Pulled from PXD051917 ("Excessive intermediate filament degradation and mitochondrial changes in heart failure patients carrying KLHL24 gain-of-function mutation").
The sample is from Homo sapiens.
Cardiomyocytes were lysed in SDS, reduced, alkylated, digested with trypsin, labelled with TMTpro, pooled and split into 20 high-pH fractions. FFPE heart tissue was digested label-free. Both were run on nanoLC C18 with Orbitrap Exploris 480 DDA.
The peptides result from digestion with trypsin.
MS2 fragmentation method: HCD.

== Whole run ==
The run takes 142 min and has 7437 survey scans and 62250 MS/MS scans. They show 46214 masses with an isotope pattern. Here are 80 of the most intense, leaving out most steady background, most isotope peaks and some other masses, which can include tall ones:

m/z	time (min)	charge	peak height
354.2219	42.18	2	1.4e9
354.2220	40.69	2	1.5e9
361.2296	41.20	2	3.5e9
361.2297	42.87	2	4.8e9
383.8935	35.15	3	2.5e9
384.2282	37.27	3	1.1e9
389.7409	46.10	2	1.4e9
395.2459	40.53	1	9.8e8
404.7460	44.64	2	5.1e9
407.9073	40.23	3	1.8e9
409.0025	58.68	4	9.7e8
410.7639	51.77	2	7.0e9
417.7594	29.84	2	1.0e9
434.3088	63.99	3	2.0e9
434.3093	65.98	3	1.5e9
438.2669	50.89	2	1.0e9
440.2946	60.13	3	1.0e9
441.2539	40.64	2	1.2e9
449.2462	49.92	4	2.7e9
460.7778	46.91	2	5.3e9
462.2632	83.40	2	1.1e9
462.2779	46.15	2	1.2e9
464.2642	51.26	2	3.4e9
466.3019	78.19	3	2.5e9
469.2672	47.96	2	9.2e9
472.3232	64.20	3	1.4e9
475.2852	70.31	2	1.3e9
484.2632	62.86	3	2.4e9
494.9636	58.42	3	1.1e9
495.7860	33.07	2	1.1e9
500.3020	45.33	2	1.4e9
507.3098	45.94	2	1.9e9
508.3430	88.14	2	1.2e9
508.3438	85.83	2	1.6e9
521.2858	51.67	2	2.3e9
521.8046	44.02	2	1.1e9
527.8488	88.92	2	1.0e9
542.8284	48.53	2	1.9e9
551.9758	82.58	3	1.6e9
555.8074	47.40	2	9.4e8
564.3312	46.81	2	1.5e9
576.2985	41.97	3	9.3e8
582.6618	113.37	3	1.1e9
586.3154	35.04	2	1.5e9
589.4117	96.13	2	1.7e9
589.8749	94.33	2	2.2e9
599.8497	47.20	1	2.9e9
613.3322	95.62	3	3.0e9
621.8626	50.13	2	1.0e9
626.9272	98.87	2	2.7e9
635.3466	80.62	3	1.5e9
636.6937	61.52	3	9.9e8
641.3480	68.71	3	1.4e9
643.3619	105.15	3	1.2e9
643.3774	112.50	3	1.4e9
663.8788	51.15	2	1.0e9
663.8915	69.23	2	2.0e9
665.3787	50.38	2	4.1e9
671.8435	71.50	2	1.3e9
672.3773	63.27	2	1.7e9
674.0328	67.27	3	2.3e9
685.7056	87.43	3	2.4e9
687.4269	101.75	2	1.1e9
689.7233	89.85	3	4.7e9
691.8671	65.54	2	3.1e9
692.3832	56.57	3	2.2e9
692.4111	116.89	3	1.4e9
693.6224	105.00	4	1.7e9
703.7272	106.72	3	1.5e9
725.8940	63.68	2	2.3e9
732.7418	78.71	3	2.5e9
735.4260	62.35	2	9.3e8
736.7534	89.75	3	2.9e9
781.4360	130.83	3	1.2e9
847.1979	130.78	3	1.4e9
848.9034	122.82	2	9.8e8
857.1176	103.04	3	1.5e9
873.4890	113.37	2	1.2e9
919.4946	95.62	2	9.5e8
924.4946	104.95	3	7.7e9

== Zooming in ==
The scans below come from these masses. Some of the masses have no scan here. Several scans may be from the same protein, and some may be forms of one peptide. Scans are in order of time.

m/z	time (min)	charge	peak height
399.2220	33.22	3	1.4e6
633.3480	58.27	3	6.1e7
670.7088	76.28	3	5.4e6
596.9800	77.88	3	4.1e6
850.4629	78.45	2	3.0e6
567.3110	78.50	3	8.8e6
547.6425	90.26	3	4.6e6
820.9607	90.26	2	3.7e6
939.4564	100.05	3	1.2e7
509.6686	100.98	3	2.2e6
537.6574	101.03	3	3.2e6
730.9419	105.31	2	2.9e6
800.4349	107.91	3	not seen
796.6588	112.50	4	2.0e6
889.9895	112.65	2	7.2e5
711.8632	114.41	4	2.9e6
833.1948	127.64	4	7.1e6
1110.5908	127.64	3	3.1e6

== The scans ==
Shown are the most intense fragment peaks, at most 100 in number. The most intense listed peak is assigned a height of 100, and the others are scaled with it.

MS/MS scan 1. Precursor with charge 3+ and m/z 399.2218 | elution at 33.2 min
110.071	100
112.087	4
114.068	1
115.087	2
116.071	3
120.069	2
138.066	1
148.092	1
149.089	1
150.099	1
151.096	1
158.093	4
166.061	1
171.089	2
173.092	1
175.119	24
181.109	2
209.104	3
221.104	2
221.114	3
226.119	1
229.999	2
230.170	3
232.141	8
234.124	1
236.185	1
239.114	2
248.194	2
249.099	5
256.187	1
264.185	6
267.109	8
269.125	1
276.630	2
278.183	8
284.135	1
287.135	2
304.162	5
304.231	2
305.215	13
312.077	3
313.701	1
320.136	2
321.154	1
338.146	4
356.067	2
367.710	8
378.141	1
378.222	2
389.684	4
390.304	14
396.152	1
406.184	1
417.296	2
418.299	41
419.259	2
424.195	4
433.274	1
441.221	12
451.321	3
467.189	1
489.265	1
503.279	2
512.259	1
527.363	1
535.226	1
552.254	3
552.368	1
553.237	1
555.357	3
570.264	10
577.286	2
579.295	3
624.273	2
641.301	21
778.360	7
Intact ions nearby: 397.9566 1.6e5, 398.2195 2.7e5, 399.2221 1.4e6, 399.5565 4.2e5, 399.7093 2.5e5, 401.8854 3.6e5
Fragment matches: y1 +R at 175.119 | y2 +E at 304.162 | y3 +H at 441.221 | y3++ at 221.114 | y4 +E at 570.264 | y5 +A at 641.301 | y5++ at 321.154 | y6 +H at 778.360 | y6++ at 389.684 | b1 +[TMTpro]-L at 418.299 | b2 +H at 555.357 | b2++ at 278.183 | b3++ +A at 313.701 | b4++ +E at 378.222 | y1-NH3 at 158.093 | y2-NH3 at 287.135 | y3-NH3 at 424.195 | y4-H2O at 552.254 | y4-NH3 at 553.237 | y4-H2O++ at 276.630 | y5-NH3 at 624.273 | a1 at 390.304 | a2 at 527.363 | internal HA-CO at 181.109 | internal HA at 209.104 | internal EH-CO at 239.114 | internal EH-H2O at 249.099 | internal EH at 267.109 | internal HAE-H2O at 320.136 | internal HAE at 338.146 | internal EHE-H2O at 378.141 | internal EHE at 396.152 | internal AEHE at 467.189 | imm H at 110.071 | imm R-NH3 at 112.087 | tag ion at 305.215
Top hit: [TMTpro]-LHAEHER, probability 99%
From: ELKS/Rab6-interacting/CAST family member 1 (ERC1, Q8IUD2)

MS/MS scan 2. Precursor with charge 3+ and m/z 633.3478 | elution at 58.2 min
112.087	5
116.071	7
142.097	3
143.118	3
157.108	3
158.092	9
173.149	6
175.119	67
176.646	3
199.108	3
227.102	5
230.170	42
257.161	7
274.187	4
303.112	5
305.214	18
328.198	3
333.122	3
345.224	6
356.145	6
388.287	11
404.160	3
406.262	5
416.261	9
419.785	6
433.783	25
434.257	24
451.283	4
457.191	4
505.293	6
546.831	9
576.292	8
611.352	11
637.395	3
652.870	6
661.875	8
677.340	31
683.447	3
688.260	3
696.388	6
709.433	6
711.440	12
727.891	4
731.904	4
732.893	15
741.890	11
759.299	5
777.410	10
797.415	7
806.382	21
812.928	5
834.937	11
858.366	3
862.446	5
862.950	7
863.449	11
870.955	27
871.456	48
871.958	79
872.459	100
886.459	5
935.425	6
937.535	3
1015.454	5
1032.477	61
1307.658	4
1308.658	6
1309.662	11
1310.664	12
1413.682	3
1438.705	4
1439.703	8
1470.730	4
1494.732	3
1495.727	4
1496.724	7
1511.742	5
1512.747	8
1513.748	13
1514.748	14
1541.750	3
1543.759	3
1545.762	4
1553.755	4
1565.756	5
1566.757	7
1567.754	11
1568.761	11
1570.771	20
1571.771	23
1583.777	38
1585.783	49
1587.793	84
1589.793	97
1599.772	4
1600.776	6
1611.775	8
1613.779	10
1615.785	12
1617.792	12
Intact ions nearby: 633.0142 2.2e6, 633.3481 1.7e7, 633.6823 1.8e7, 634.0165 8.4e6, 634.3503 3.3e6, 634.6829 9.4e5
Fragment matches: y1 +R at 175.119 | y2 +V at 274.187 | y3 +A at 345.224 | y4 +A at 416.261 | y5 +C[Carbamidomethyl] at 576.292 | y6 +T at 677.340 | y7 +E at 806.382 | y8 +E at 935.425 | y9 +P at 1032.477 | y10++ +K[TMTpro] at 732.893 | b1 +[TMTpro]-E at 434.257 | b2++ +K[TMTpro] at 433.783 | b4++ +PE at 546.831 | b5++ +E at 611.352 | b6++ +T at 661.875 | b7++ +C[Carbamidomethyl] at 741.890 | b8++ +A at 777.410 | b9++ +A at 812.928 | y1-H2O at 157.108 | y1-NH3 at 158.092 | y2-NH3 at 257.161 | y3-NH3 at 328.198 | y9-NH3 at 1015.454 | b6-H2O++ at 652.870 | a1 at 406.262 | internal C[Carbamidomethyl]AA at 303.112 | internal TC[Carbamidomethyl]A at 333.122 | internal PEE at 356.145 | internal TC[Carbamidomethyl]AA at 404.160 | internal PEET at 457.191 | internal PEETC[Carbamidomethyl]A at 688.260 | imm R-NH3 at 112.087 | tag ion at 305.214
Top hit: [TMTpro]-EK[TMTpro]PEETC[Carbamidomethyl]AAVR, probability 99%
From: Catenin alpha-3 (CTNNA3, Q9UI47)

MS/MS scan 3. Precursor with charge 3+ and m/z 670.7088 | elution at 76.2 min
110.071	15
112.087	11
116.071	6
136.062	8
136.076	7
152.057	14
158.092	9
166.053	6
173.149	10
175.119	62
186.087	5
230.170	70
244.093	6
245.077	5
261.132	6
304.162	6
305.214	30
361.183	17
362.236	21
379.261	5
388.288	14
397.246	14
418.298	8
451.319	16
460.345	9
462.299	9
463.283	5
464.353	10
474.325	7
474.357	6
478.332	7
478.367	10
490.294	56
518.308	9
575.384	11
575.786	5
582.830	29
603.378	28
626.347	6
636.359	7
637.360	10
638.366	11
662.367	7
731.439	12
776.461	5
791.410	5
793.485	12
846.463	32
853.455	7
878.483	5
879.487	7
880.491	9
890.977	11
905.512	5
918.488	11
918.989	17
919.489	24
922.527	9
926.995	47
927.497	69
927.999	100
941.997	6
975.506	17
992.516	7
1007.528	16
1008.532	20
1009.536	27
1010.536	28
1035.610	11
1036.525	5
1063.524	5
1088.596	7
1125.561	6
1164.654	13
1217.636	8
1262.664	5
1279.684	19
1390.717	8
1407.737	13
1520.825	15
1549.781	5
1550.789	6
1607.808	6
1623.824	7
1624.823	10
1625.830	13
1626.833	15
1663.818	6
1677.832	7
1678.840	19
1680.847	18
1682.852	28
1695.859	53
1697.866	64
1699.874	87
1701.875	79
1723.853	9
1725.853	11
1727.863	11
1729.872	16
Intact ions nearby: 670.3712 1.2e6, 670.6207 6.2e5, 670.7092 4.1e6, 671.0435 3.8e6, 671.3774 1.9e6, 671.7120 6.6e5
Fragment matches: y1 +R at 175.119 | y2 +E at 304.162 | y3 +G at 361.183 | y4 +K[TMTpro] at 793.485 | y4++ at 397.246 | y5 +E at 922.527 | y6 +L at 1035.610 | y6++ at 518.308 | y7 +E at 1164.654 | y7++ at 582.830 | y8 +D at 1279.684 | y9 +Q at 1407.737 | y10 +L at 1520.825 | b1 +[TMTpro]-G at 362.236 | b2 +Q at 490.294 | b3 +L at 603.378 | b4 +Q at 731.439 | b5 +D at 846.463 | b6 +E at 975.506 | b7 +L at 1088.596 | b8 +E at 1217.636 | y1-NH3 at 158.092 | y4-NH3 at 776.461 | y8-NH3 at 1262.664 | y9-NH3 at 1390.717 | a2 at 462.299 | a3 at 575.384 | imm R-NH3 at 112.087 | tag ion at 305.214
Top hit: [TMTpro]-GQLQDELEK[TMTpro]GER, probability 99%
From: ELKS/Rab6-interacting/CAST family member 1 (ERC1, Q8IUD2)

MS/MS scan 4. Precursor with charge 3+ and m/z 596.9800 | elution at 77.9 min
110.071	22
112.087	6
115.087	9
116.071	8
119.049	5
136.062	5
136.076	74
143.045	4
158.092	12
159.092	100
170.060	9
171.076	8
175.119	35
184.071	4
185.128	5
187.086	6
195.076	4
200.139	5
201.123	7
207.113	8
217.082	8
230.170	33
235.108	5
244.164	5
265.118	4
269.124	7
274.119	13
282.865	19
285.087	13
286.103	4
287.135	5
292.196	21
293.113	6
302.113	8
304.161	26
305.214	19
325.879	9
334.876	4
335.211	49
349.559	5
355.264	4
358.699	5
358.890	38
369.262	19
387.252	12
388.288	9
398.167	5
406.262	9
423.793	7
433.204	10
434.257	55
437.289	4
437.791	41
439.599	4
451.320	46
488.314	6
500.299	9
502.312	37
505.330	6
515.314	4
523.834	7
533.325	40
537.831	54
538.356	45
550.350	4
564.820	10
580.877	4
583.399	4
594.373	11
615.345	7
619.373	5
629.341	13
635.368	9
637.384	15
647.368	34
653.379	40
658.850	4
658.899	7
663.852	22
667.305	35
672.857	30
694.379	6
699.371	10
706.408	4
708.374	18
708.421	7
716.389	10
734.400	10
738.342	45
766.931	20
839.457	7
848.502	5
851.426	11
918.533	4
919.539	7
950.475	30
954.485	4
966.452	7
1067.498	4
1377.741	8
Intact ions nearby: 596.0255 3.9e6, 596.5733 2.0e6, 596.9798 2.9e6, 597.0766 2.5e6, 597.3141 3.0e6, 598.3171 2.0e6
Fragment matches: y1 +K[TMTpro] at 451.320 | y2 +S at 538.356 | y3 +D at 653.379 | y4 +W at 839.457 | y5 +D at 954.485 | b1 +[TMTpro]-E at 434.257 | b2 +V at 533.325 | b3 +N at 647.368 | b4 +S at 734.400 | b6 +TD at 950.475 | y3-H2O at 635.368 | b2-H2O at 515.314 | b4-H2O at 716.389 | a1 at 406.262 | a2 at 505.330 | a3 at 619.373 | a4 at 706.408 | imm W at 159.092 | tag ion at 305.214
Top hit: [TMTpro]-EVNSTDWDSK[TMTpro], probability 99%
From: Charged multivesicular body protein 7 (CHMP7, Q8WUX9)
Probably mixed in: [TMTpro]-K[TMTpro]HEAIETDIAAYEER (4+, m/z 596.57): y1 at 175.119 | y2 at 304.161 | y3 at 433.204 | y5 at 667.305 | y6 at 738.342 | y7 at 851.426 | y8 at 966.452 | y9 at 1067.498

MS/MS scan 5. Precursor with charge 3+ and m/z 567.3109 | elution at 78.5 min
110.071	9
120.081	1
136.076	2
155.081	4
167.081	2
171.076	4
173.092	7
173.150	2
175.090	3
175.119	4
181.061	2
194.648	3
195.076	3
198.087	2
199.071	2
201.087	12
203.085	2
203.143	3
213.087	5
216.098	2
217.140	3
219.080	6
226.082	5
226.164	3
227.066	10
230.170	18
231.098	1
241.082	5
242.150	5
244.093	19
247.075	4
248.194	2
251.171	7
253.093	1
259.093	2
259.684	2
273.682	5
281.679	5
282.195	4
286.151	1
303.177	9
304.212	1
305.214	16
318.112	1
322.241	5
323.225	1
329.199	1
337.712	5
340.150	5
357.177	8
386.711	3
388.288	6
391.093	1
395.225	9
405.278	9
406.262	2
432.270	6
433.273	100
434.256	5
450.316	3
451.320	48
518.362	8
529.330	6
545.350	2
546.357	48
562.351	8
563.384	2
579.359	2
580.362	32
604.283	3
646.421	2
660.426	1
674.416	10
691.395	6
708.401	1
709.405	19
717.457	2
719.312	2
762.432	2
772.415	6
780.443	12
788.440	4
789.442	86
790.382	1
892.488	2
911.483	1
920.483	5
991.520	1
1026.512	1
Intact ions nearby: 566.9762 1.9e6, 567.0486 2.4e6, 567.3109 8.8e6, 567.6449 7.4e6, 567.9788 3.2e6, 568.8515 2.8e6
Fragment matches: y1 +K[TMTpro] at 451.320 | y1++ at 226.164 | y2 +E at 580.362 | y3 +E at 709.405 | y4 +A at 780.443 | y5 +M at 911.483 | y6 +D at 1026.512 | b1 +[TMTpro]-Q at 433.273 | b2 +I at 546.357 | b3 +Q at 674.416 | b4 +D at 789.442 | b5 +M at 920.483 | b6 +A at 991.520 | y2-H2O at 562.351 | y2-H2O++ at 281.679 | y3-H2O at 691.395 | y4-H2O at 762.432 | b2-NH3 at 529.330 | b4-NH3 at 772.415 | a1 at 405.278 | a2 at 518.362 | a3 at 646.421 | a5 at 892.488 | internal AE-CO at 173.092 | internal MA-CO at 175.090 | internal AE at 201.087 | internal MA at 203.085 | internal QD-CO at 216.098 | internal DM-CO at 219.080 | internal EE-CO at 231.098 | internal EE-H2O at 241.082 | internal IQ at 242.150 | internal QD at 244.093 | internal DM at 247.075 | internal EE at 259.093 | internal DMA at 318.112 | internal IQD at 357.177 | tag ion at 305.214
Top hit: [TMTpro]-QIQDMAEEK[TMTpro], probability 99%
From: ELKS/Rab6-interacting/CAST family member 1 (ERC1, Q8IUD2)

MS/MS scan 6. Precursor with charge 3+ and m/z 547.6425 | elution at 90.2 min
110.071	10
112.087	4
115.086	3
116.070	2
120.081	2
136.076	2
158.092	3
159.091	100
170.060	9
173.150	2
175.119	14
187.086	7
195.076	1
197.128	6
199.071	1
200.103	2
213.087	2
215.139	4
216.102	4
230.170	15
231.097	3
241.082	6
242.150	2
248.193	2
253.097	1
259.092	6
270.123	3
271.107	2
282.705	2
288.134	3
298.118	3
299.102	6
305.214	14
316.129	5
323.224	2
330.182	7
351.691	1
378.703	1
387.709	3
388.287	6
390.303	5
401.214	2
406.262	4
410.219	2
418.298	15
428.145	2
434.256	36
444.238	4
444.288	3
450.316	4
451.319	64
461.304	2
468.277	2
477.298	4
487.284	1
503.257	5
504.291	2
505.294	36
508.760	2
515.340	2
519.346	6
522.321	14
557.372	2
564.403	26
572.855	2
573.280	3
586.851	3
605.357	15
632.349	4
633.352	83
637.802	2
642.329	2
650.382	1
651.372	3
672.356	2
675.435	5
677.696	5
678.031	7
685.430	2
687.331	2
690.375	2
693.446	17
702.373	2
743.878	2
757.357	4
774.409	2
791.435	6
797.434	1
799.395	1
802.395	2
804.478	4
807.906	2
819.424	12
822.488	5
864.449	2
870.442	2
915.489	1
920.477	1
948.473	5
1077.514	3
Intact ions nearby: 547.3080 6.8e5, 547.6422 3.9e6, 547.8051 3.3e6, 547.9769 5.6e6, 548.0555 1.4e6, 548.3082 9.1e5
Fragment matches: y1 +K[TMTpro] at 451.319 | y2 +L at 564.403 | y2++ at 282.705 | y3 +E at 693.446 | y4 +E at 822.488 | b1 +[TMTpro]-E at 434.256 | b2 +A at 505.294 | b3 +Q at 633.352 | b4 +W at 819.424 | b5 +E at 948.473 | b6 +E at 1077.514 | y3-H2O at 675.435 | y4-H2O at 804.478 | b2-H2O at 487.284 | a1 at 406.262 | a2 at 477.298 | a3 at 605.357 | a4 at 791.435 | a5 at 920.477 | internal AQ at 200.103 | internal EE-CO at 231.097 | internal EE-H2O at 241.082 | internal EE at 259.092 | internal WE-CO at 288.134 | internal WE-H2O at 298.118 | internal WE at 316.129 | imm W at 159.091 | tag ion at 305.214
Top hit: [TMTpro]-EAQWEELK[TMTpro], probability 99%
From: ELKS/Rab6-interacting/CAST family member 1 (ERC1, Q8IUD2)

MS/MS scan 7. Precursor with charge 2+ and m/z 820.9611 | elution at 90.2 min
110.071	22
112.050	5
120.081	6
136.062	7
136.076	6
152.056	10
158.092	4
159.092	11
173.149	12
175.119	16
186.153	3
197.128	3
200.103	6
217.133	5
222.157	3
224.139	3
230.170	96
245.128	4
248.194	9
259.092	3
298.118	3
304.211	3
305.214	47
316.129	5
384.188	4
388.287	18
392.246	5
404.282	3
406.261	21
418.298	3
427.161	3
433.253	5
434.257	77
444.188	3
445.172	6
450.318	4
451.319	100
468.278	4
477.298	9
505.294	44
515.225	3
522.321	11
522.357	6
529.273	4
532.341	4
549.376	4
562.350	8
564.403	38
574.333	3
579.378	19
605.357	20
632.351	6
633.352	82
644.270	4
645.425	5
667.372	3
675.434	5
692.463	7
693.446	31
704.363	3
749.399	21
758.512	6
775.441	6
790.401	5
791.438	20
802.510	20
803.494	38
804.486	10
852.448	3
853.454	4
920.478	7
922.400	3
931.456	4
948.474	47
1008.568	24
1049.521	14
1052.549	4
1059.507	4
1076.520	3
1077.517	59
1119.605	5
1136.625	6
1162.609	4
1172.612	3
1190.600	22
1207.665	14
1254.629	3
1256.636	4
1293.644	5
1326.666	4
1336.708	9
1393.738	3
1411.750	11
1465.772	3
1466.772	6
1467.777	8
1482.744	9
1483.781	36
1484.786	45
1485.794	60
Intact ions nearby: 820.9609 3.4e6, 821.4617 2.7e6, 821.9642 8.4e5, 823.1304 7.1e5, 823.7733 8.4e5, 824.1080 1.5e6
Same neutral mass as scan 6, at another charge and at about the same time. Shared peaks include scan 6's b1, b2, b3, b5, b6, y1, y2 and y3.
Fragment matches: y1 +K[TMTpro] at 451.319 | y2 +L at 564.403 | y3 +E at 693.446 | y5 +WE at 1008.568 | y6 +Q at 1136.625 | y7 +A at 1207.665 | b1 +[TMTpro]-E at 434.257 | b2 +A at 505.294 | b3 +Q at 633.352 | b5 +WE at 948.474 | b6 +E at 1077.517 | b7 +L at 1190.600 | y3-H2O at 675.434 | y6-NH3 at 1119.605 | b5-NH3 at 931.456 | b6-H2O at 1059.507 | a1 at 406.261 | a2 at 477.298 | a3 at 605.357 | a5 at 920.478 | a6 at 1049.521 | a7 at 1162.609 | internal AQ at 200.103 | internal EE at 259.092 | internal WE-H2O at 298.118 | internal WE at 316.129 | internal WEE-H2O at 427.161 | internal QWE at 444.188 | internal WEE at 445.172 | internal AQWE at 515.225 | imm W at 159.092 | tag ion at 305.214
Top hit: [TMTpro]-EAQWEELK[TMTpro], probability 99%
From: ELKS/Rab6-interacting/CAST family member 1 (ERC1, Q8IUD2)

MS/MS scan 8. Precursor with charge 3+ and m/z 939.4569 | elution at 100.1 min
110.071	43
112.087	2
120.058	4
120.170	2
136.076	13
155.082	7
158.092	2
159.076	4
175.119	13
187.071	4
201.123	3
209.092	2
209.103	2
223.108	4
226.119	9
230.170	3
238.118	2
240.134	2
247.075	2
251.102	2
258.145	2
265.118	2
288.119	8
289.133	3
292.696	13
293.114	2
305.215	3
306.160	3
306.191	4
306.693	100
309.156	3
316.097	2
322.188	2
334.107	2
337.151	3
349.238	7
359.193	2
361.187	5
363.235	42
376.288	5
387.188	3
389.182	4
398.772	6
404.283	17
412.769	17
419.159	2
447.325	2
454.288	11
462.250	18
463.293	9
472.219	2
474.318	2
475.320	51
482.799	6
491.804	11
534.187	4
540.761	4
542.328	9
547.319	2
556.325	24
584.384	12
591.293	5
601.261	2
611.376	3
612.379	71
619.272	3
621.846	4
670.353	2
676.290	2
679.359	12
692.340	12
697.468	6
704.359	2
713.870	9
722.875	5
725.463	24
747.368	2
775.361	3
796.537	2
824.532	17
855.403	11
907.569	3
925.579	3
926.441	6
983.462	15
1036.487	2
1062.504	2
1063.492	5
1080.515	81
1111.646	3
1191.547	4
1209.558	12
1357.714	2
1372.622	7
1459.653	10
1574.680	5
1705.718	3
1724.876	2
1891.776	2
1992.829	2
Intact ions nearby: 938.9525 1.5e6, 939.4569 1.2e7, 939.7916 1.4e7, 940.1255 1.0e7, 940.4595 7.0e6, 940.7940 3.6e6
Fragment matches: y1 +R at 175.119 | y2 +M at 306.160 | y4 +GV at 462.250 | y5 +E at 591.293 | y6 +T at 692.340 | y7 +Y at 855.403 | y8 +A at 926.441 | y9 +G at 983.462 | y10 +P at 1080.515 | y10++ at 540.761 | y11 +E at 1209.558 | y12 +Y at 1372.622 | y13 +S at 1459.653 | y14 +D at 1574.680 | y15 +M at 1705.718 | y17 +GE at 1891.776 | y18 +T at 1992.829 | b1 +[TMTpro]-V at 404.283 | b2 +A at 475.320 | b3 +H at 612.379 | b3++ at 306.693 | b4 +I at 725.463 | b4++ at 363.235 | b5 +V at 824.532 | b5++ at 412.769 | b6 +T at 925.579 | b6++ at 463.293 | b7++ +G at 491.804 | b8 +E at 1111.646 | b8++ at 556.325 | b9++ +M at 621.846 | b10 +D at 1357.714 | b10++ at 679.359 | b11++ +S at 722.875 | y1-NH3 at 158.092 | y2-NH3 at 289.133 | y10-H2O at 1062.504 | y10-NH3 at 1063.492 | y11-H2O at 1191.547 | b6-H2O at 907.569 | b6-H2O++ at 454.288 | b7-H2O++ at 482.799 | b8-H2O++ at 547.319 | b10-H2O++ at 670.353 | b11-H2O++ at 713.870 | a1 at 376.288 | a2 at 447.325 | a3 at 584.384 | a4 at 697.468 | a5 at 796.537 | internal PG at 155.082 | internal TG at 159.076 | internal GE at 187.071 | internal VT at 201.123 | internal AH at 209.103 | internal SY-CO at 223.108 | internal PGA at 226.119 | internal VTG-H2O at 240.134 | internal MD at 247.075 | internal SY at 251.102 | internal VTG at 258.145 | internal YT at 265.118 | internal TGE at 288.119 | internal YE at 293.114 | internal MDS-H2O at 316.097 | internal AHI at 322.188 | internal MDS at 334.107 | internal VTGE at 387.188 | internal PGAY at 389.182 | internal TGEM at 419.159 | internal PGAYTE at 619.272 | imm H at 110.071 | imm R-NH3 at 112.087 | imm Y at 136.076 | tag ion at 305.215
Top hit: [TMTpro]-VAHIVTGEMDSYEPGAYTEGVMR, probability 99%
From: Catenin alpha-3 (CTNNA3, Q9UI47)

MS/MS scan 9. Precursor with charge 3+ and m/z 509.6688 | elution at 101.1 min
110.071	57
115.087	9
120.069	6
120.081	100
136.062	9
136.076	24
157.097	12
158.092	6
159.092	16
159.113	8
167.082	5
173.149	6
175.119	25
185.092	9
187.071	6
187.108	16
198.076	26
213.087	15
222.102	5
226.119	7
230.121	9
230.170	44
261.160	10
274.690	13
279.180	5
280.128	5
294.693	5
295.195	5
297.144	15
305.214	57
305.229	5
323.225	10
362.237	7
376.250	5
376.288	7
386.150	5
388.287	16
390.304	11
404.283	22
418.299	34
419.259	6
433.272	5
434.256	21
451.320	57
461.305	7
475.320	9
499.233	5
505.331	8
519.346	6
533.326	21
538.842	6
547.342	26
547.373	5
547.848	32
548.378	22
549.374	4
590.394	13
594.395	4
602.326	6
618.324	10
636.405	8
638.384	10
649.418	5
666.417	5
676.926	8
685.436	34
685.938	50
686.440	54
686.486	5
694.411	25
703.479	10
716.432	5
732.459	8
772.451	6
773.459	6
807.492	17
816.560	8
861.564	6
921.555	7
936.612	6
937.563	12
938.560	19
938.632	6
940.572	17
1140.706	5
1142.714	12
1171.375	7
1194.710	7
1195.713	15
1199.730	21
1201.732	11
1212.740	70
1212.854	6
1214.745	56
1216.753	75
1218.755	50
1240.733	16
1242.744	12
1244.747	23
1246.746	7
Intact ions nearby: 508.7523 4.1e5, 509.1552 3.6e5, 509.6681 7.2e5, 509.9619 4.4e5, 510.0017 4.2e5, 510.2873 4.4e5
Fragment matches: y1 +K[TMTpro] at 451.320 | y6++ at 547.373 | b1 +[TMTpro]-E at 434.256 | b2 +L at 547.342 | b3 +F at 694.411 | b4 +L at 807.492 | b6++ +LR at 538.842 | y2-NH3 at 590.394 | y3-NH3 at 703.479 | y4-NH3 at 816.560 | a2 at 519.346 | a3 at 666.417 | imm F at 120.081 | tag ion at 305.214
Top hit: [TMTpro]-ELFLLRK[TMTpro], probability 90%
From: ELKS/Rab6-interacting/CAST family member 1 (ERC1, Q8IUD2) (or a close relative)

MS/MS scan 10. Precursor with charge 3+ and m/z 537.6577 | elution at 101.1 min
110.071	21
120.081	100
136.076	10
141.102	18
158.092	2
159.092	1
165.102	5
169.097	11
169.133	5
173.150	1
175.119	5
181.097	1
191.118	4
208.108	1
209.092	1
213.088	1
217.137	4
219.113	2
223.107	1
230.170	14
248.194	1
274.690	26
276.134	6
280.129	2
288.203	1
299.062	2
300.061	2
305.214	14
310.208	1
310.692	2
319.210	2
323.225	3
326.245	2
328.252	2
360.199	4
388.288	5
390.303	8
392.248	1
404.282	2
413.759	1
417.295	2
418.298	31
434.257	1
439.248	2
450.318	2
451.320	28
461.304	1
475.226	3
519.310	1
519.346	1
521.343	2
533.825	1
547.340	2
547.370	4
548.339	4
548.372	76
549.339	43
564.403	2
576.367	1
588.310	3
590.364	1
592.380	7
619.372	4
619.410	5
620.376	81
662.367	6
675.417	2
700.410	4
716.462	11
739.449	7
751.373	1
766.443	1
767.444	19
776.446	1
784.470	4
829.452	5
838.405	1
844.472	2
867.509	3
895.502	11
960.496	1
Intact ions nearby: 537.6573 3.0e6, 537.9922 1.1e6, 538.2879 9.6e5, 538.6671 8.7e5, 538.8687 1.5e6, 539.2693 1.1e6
Fragment matches: y1 +K[TMTpro] at 451.320 | y2 +P at 548.372 | y2++ at 274.690 | y3 +A at 619.410 | y3++ at 310.208 | y4 +P at 716.462 | b1 +[TMTpro]-L at 418.298 | b2 +M at 549.339 | b3 +A at 620.376 | b4 +F at 767.444 | b5 +Q at 895.502 | a1 at 390.303 | a2 at 521.343 | a3 at 592.380 | a4 at 739.449 | a5 at 867.509 | internal PA-CO at 141.102 | internal PA at 169.097 | internal AF-CO at 191.118 | internal AF at 219.113 | internal FQ at 276.134 | imm F at 120.081 | tag ion at 305.214
Top hit: [TMTpro]-LMAFQPAPK[TMTpro], probability 99%
From: Pyrroline-5-carboxylate reductase 2 (PYCR2, Q96C36)
Probably mixed in: [TMTpro]-LEDLSYLDGQR (3+, m/z 538.29): y1 at 175.119 | y3 at 360.199 | y4 at 475.226 | b2 at 547.340 | y5 at 588.310 | b3 at 662.367 | y6 at 751.373 | y7 at 838.405

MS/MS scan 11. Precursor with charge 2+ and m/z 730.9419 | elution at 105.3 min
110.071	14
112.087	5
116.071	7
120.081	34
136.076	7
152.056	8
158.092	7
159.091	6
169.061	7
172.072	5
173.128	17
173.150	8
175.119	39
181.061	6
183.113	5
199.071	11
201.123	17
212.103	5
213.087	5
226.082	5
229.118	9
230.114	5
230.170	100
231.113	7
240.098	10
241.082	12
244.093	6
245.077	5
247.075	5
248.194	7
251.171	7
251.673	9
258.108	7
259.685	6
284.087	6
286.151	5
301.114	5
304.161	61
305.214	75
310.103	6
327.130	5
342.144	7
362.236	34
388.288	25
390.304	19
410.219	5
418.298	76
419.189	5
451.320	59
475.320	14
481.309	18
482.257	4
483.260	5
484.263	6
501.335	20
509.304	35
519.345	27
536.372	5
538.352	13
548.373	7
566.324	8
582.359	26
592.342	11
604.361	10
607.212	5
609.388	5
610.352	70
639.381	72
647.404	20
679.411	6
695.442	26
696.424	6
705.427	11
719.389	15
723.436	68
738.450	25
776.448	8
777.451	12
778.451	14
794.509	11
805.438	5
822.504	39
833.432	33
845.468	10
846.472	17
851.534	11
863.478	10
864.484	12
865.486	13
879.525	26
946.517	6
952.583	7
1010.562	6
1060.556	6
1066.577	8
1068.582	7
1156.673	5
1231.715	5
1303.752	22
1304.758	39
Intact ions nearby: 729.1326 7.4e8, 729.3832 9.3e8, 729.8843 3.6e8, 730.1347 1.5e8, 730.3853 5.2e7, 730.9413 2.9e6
Fragment matches: y1 +K[TMTpro] at 451.320 | y2 +M at 582.359 | y3 +G at 639.381 | y4 +V at 738.450 | y5 +L at 851.534 | y6 +T at 952.583 | b1 +[TMTpro]-G at 362.236 | b2 +F at 509.304 | b3 +T at 610.352 | b4 +L at 723.436 | b5 +V at 822.504 | b6 +G at 879.525 | b7 +M at 1010.562 | b3-H2O at 592.342 | b4-H2O at 705.427 | a2 at 481.309 | a4 at 695.442 | a5 at 794.509 | imm F at 120.081 | tag ion at 305.214
Top hit: [TMTpro]-GFTLVGMK[TMTpro], probability 99%
From: Nucleoside diphosphate kinase, mitochondrial (NME4, O00746)

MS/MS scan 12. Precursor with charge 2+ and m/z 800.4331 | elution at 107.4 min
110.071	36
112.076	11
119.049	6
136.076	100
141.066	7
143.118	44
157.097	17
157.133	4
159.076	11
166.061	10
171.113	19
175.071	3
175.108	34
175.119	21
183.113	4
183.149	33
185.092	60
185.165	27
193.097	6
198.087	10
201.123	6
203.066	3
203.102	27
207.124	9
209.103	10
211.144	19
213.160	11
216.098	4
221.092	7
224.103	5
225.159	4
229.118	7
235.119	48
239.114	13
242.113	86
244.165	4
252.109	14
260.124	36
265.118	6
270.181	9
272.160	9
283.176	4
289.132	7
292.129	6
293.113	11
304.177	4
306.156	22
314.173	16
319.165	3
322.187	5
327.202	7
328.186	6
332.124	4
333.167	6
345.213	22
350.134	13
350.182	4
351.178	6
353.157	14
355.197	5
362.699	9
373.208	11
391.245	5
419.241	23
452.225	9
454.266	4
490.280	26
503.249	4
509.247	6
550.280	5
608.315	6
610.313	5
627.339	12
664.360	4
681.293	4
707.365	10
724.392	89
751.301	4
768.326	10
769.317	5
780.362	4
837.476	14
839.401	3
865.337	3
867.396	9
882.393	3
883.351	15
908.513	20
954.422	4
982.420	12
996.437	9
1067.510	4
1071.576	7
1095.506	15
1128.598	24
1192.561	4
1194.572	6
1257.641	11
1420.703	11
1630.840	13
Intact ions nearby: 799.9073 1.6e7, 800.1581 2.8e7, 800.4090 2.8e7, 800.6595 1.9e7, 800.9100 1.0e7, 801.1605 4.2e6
Fragment matches: none made
Top hit: no reliable match

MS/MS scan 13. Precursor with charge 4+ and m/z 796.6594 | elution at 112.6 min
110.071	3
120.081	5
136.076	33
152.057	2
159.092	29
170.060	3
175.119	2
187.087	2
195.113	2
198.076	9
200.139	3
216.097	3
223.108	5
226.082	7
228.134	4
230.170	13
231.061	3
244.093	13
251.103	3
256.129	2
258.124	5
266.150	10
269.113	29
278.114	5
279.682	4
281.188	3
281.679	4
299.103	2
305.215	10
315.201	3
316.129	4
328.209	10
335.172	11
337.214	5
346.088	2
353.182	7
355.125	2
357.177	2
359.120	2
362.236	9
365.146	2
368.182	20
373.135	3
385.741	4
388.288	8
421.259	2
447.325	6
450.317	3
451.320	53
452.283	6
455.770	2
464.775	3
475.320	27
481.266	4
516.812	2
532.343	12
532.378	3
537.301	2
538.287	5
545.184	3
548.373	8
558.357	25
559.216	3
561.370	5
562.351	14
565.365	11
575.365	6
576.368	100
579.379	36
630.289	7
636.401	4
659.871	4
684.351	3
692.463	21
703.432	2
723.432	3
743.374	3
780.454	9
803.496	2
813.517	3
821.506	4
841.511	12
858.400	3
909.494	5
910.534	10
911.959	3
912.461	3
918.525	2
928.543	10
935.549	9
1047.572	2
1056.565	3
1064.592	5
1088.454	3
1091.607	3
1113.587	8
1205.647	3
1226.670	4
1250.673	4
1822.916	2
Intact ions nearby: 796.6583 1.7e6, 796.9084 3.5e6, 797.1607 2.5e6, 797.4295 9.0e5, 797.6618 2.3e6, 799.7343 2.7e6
Fragment matches: y1 +K[TMTpro] at 451.320 | y2 +Q at 579.379 | y3 +L at 692.463 | y4 +E at 821.506 | y5 +N at 935.549 | y6 +E at 1064.592 | y7 +W at 1250.673 | b1 +[TMTpro]-G at 362.236 | b2 +L at 475.320 | b3 +T at 576.368 | b6 +PPA at 841.511 | b7 +S at 928.543 | b8 +Y at 1091.607 | b9 +N at 1205.647 | y2-H2O at 561.370 | y2-NH3 at 562.351 | y2-NH3++ at 281.679 | y4-H2O at 803.496 | y5-NH3 at 918.525 | y6-NH3 at 1047.572 | b3-H2O at 558.357 | b7-H2O at 910.534 | a2 at 447.325 | a3 at 548.373 | a6 at 813.517 | internal PP at 195.113 | internal NL-CO at 200.139 | internal DQ-CO at 216.097 | internal SY-CO at 223.108 | internal NL at 228.134 | internal DD at 231.061 | internal DQ at 244.093 | internal SY at 251.103 | internal PAS at 256.129 | internal AW at 258.124 | internal PPA at 266.150 | internal YN at 278.114 | internal WE at 316.129 | internal DDD at 346.088 | internal PPAS at 353.182 | internal ENE-H2O at 355.125 | internal NEL at 357.177 | internal DDQ at 359.120 | internal SYN at 365.146 | internal ENE at 373.135 | internal WENE at 559.216 | internal PPASYN at 630.289 | imm Y at 136.076 | imm W at 159.092 | tag ion at 305.215
Top hit: [TMTpro]-GLTPPASYNLDDDQAAWENELQK[TMTpro], probability 99%
From: ELKS/Rab6-interacting/CAST family member 1 (ERC1, Q8IUD2)

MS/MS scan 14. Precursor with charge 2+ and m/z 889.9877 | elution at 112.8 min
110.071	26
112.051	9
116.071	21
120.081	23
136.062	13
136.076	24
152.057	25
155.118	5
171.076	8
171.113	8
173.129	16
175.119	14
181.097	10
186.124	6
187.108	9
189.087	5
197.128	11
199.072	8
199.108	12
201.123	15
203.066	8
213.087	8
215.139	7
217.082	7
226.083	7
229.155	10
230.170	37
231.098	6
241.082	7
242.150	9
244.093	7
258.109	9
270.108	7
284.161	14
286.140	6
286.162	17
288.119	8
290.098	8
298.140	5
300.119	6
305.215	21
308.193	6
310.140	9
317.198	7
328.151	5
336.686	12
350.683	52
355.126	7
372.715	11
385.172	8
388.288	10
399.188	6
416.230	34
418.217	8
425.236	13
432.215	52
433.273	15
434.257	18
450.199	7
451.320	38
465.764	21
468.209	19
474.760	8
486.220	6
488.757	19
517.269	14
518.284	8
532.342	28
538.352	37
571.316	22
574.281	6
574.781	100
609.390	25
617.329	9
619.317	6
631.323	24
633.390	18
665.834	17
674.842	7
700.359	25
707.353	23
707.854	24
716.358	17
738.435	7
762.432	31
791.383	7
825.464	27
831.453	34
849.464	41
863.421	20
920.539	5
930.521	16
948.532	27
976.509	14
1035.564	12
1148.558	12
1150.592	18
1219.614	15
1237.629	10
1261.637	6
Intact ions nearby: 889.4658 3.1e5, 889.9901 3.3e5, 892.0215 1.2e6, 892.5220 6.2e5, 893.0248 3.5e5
Fragment matches: y1 +P at 116.071 | y2 +L at 229.155 | y8 at 831.453 | y9 +V at 930.521 | b1 +[TMTpro]-Q at 433.273 | b2 +V at 532.342 | b3 +T at 633.390 | b4 +E at 762.432 | b5 +S at 849.464 | b6 +V at 948.532 | b7 +S at 1035.564 | b8 +D at 1150.592 | b9 +S at 1237.629 | b9-H2O at 1219.614 | a6 at 920.539 | tag ion at 305.215
Top hit: [TMTpro]-QVTESVSDSITVLP, probability 99%
From: Protein CutA (CUTA, O60888)

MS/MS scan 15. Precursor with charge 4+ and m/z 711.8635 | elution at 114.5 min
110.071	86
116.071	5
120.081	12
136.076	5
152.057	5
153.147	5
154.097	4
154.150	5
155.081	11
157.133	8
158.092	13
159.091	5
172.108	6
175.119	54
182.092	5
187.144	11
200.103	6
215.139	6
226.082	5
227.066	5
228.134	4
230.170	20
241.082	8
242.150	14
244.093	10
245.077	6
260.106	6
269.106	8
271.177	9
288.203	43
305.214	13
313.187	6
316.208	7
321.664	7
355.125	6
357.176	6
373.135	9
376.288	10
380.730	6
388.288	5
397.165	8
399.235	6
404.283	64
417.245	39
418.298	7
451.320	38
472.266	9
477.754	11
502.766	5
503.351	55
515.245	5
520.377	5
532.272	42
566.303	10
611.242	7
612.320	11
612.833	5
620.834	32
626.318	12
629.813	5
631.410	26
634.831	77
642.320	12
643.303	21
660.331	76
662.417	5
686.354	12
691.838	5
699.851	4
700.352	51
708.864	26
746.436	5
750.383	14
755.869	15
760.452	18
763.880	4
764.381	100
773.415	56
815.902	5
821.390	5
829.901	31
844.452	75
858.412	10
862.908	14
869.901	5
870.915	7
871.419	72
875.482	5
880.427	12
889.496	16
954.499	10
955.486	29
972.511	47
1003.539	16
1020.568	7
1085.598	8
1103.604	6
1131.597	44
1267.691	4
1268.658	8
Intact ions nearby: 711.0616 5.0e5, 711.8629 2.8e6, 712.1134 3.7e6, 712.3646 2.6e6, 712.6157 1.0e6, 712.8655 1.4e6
Fragment matches: y1 +R at 175.119 | y2 +L at 288.203 | y3 +E at 417.245 | y4 +D at 532.272 | y5 +Q at 660.331 | y6 +L at 773.415 | y7 +A at 844.452 | y8 +Q at 972.511 | y9 +I at 1085.598 | b1 +[TMTpro]-V at 404.283 | b2 +V at 503.351 | b3 +Q at 631.410 | b4 +E at 760.452 | b5 +E at 889.496 | b6 +N at 1003.539 | b7 +Q at 1131.597 | b8 +H at 1268.658 | b8++ at 634.831 | b9++ +M at 700.352 | b10++ +Q at 764.381 | b11++ +M at 829.901 | b12++ +T at 880.427 | y1-NH3 at 158.092 | y2-NH3 at 271.177 | y3-H2O at 399.235 | y4-NH3 at 515.245 | y5-H2O at 642.320 | y5-NH3 at 643.303 | y5-H2O++ at 321.664 | y8-H2O at 954.499 | y8-NH3 at 955.486 | y8-H2O++ at 477.754 | b8-NH3++ at 626.318 | b9-NH3++ at 691.838 | b10-NH3++ at 755.869 | b11-NH3++ at 821.390 | b12-H2O++ at 871.419 | a1 at 376.288 | a7 at 1103.604 | internal QA-CO at 172.108 | internal TI-CO at 187.144 | internal QA at 200.103 | internal TI at 215.139 | internal EN-H2O at 226.082 | internal DE-H2O at 227.066 | internal VQ at 228.134 | internal IQ at 242.150 | internal EN at 244.093 | internal DE at 245.077 | internal MQ at 260.106 | internal HM at 269.106 | internal IQA at 313.187 | internal EEN-H2O at 355.125 | internal VQE at 357.176 | internal EEN at 373.135 | internal QHM at 397.165 | imm H at 110.071 | tag ion at 305.214
Top hit: [TMTpro]-VVQEENQHMQMTIQALQDELR, probability 99%
From: ELKS/Rab6-interacting/CAST family member 1 (ERC1, Q8IUD2)

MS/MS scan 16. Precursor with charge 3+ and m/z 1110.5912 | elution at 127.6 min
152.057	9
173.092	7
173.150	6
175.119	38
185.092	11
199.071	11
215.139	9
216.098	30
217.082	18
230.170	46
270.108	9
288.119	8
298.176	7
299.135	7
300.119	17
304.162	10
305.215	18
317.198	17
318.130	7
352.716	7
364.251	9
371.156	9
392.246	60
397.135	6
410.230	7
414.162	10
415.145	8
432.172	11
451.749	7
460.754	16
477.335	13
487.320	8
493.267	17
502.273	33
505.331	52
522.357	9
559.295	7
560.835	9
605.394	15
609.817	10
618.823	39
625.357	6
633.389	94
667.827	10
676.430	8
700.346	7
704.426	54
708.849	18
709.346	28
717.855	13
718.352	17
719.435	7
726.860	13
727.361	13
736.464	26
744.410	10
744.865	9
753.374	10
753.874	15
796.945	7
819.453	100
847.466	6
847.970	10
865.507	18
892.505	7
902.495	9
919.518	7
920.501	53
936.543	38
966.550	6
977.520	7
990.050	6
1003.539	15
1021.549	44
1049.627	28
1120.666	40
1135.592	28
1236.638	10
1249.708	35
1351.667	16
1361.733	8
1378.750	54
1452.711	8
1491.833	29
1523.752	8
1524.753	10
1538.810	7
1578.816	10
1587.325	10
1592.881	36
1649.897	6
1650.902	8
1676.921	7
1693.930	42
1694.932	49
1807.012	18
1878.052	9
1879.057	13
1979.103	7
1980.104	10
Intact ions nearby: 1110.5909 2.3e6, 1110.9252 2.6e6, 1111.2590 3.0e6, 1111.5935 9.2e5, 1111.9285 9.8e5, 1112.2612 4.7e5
Fragment matches: y1 +R at 175.119 | y2 +E at 304.162 | y3 +K[TMTpro] at 736.464 | y4 +E at 865.507 | y5 +A at 936.543 | y6 +L at 1049.627 | y7 +A at 1120.666 | y7++ at 560.835 | y8 +E at 1249.708 | y8++ at 625.357 | y9 +E at 1378.750 | y10 +L at 1491.833 | y11 +T at 1592.881 | y11++ at 796.945 | y12 +T at 1693.930 | y12++ at 847.466 | y13 +L at 1807.012 | y14 +A at 1878.052 | y15 +T at 1979.103 | y15++ at 990.050 | b1 +[TMTpro]-S at 392.246 | b2 +L at 505.331 | b3 +Q at 633.389 | b4 +A at 704.426 | b5 +D at 819.453 | b6 +T at 920.501 | b7 +T at 1021.549 | b8 +N at 1135.592 | b9 +T at 1236.638 | b10 +D at 1351.667 | b11 +T at 1452.711 | b12 +A at 1523.752 | y3-NH3 at 719.435 | y5-NH3 at 919.518 | y9-NH3 at 1361.733 | b2-H2O at 487.320 | b6-H2O at 902.495 | b7-H2O at 1003.539 | a1 at 364.251 | a2 at 477.335 | a3 at 605.394 | a4 at 676.430 | a6 at 892.505 | internal TA at 173.092 | internal DT-H2O at 199.071 | internal LT at 215.139 | internal TN at 216.098 | internal DT at 217.082 | internal ADT-H2O at 270.108 | internal ADT at 288.119 | internal DTT-H2O at 300.119 | internal DTT at 318.130 | internal DTTN at 432.172 | tag ion at 305.215 | y12++ M+1 at 847.970 | b12 M+1 at 1524.753 | y12 M+1 at 1694.932 | y14 M+1 at 1879.057 | y15 M+1 at 1980.104
Top hit: [TMTpro]-SLQADTTNTDTALTTLEEALAEK[TMTpro]ER, probability 99%
From: ELKS/Rab6-interacting/CAST family member 1 (ERC1, Q8IUD2)

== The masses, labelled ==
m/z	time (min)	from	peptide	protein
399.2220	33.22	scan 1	[TMTpro]-LHAEHER	ERC1
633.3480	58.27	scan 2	[TMTpro]-EK[TMTpro]PEETC[Carbamidomethyl]AAVR	CTNNA3
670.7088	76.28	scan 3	[TMTpro]-GQLQDELEK[TMTpro]GER	ERC1
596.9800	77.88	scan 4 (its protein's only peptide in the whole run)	[TMTpro]-EVNSTDWDSK[TMTpro]	CHMP7 (rests on one peptide)
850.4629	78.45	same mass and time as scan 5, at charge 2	[TMTpro]-QIQDMAEEK[TMTpro]	ERC1
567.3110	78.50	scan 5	[TMTpro]-QIQDMAEEK[TMTpro]	ERC1
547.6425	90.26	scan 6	[TMTpro]-EAQWEELK[TMTpro]	ERC1
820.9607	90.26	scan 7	[TMTpro]-EAQWEELK[TMTpro]	ERC1
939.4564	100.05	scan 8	[TMTpro]-VAHIVTGEMDSYEPGAYTEGVMR	CTNNA3
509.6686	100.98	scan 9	[TMTpro]-ELFLLRK[TMTpro]	ERC1 (or a close relative)
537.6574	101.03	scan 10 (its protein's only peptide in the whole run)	[TMTpro]-LMAFQPAPK[TMTpro]	PYCR2 (rests on one peptide)
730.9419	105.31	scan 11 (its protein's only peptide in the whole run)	[TMTpro]-GFTLVGMK[TMTpro]	NME4 (rests on one peptide)
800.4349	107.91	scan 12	no label	-
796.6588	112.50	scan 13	[TMTpro]-GLTPPASYNLDDDQAAWENELQK[TMTpro]	ERC1
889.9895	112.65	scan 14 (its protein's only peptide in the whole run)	[TMTpro]-QVTESVSDSITVLP	CUTA (rests on one peptide)
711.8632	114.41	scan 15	[TMTpro]-VVQEENQHMQMTIQALQDELR	ERC1
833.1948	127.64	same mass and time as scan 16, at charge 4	[TMTpro]-SLQADTTNTDTALTTLEEALAEK[TMTpro]ER	ERC1
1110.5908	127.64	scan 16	[TMTpro]-SLQADTTNTDTALTTLEEALAEK[TMTpro]ER	ERC1

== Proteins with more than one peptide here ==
- Scans 1, 3, 5, 6, 7, 9, 13, 15 and 16: 8 peptides of ELKS/Rab6-interacting/CAST family member 1 (ERC1, Q8IUD2). These scans cover residues 217-237, 270-276, 280-286, 451-458, 544-552, 603-627, 1044-1066 and 1070-1081 of its 1116 residues. 1 of the peptides could also come from a close relative.
- Scans 2 and 8: 2 peptides of Catenin alpha-3 (CTNNA3, Q9UI47). These scans cover residues 547-569 and 862-872 of its 895 residues.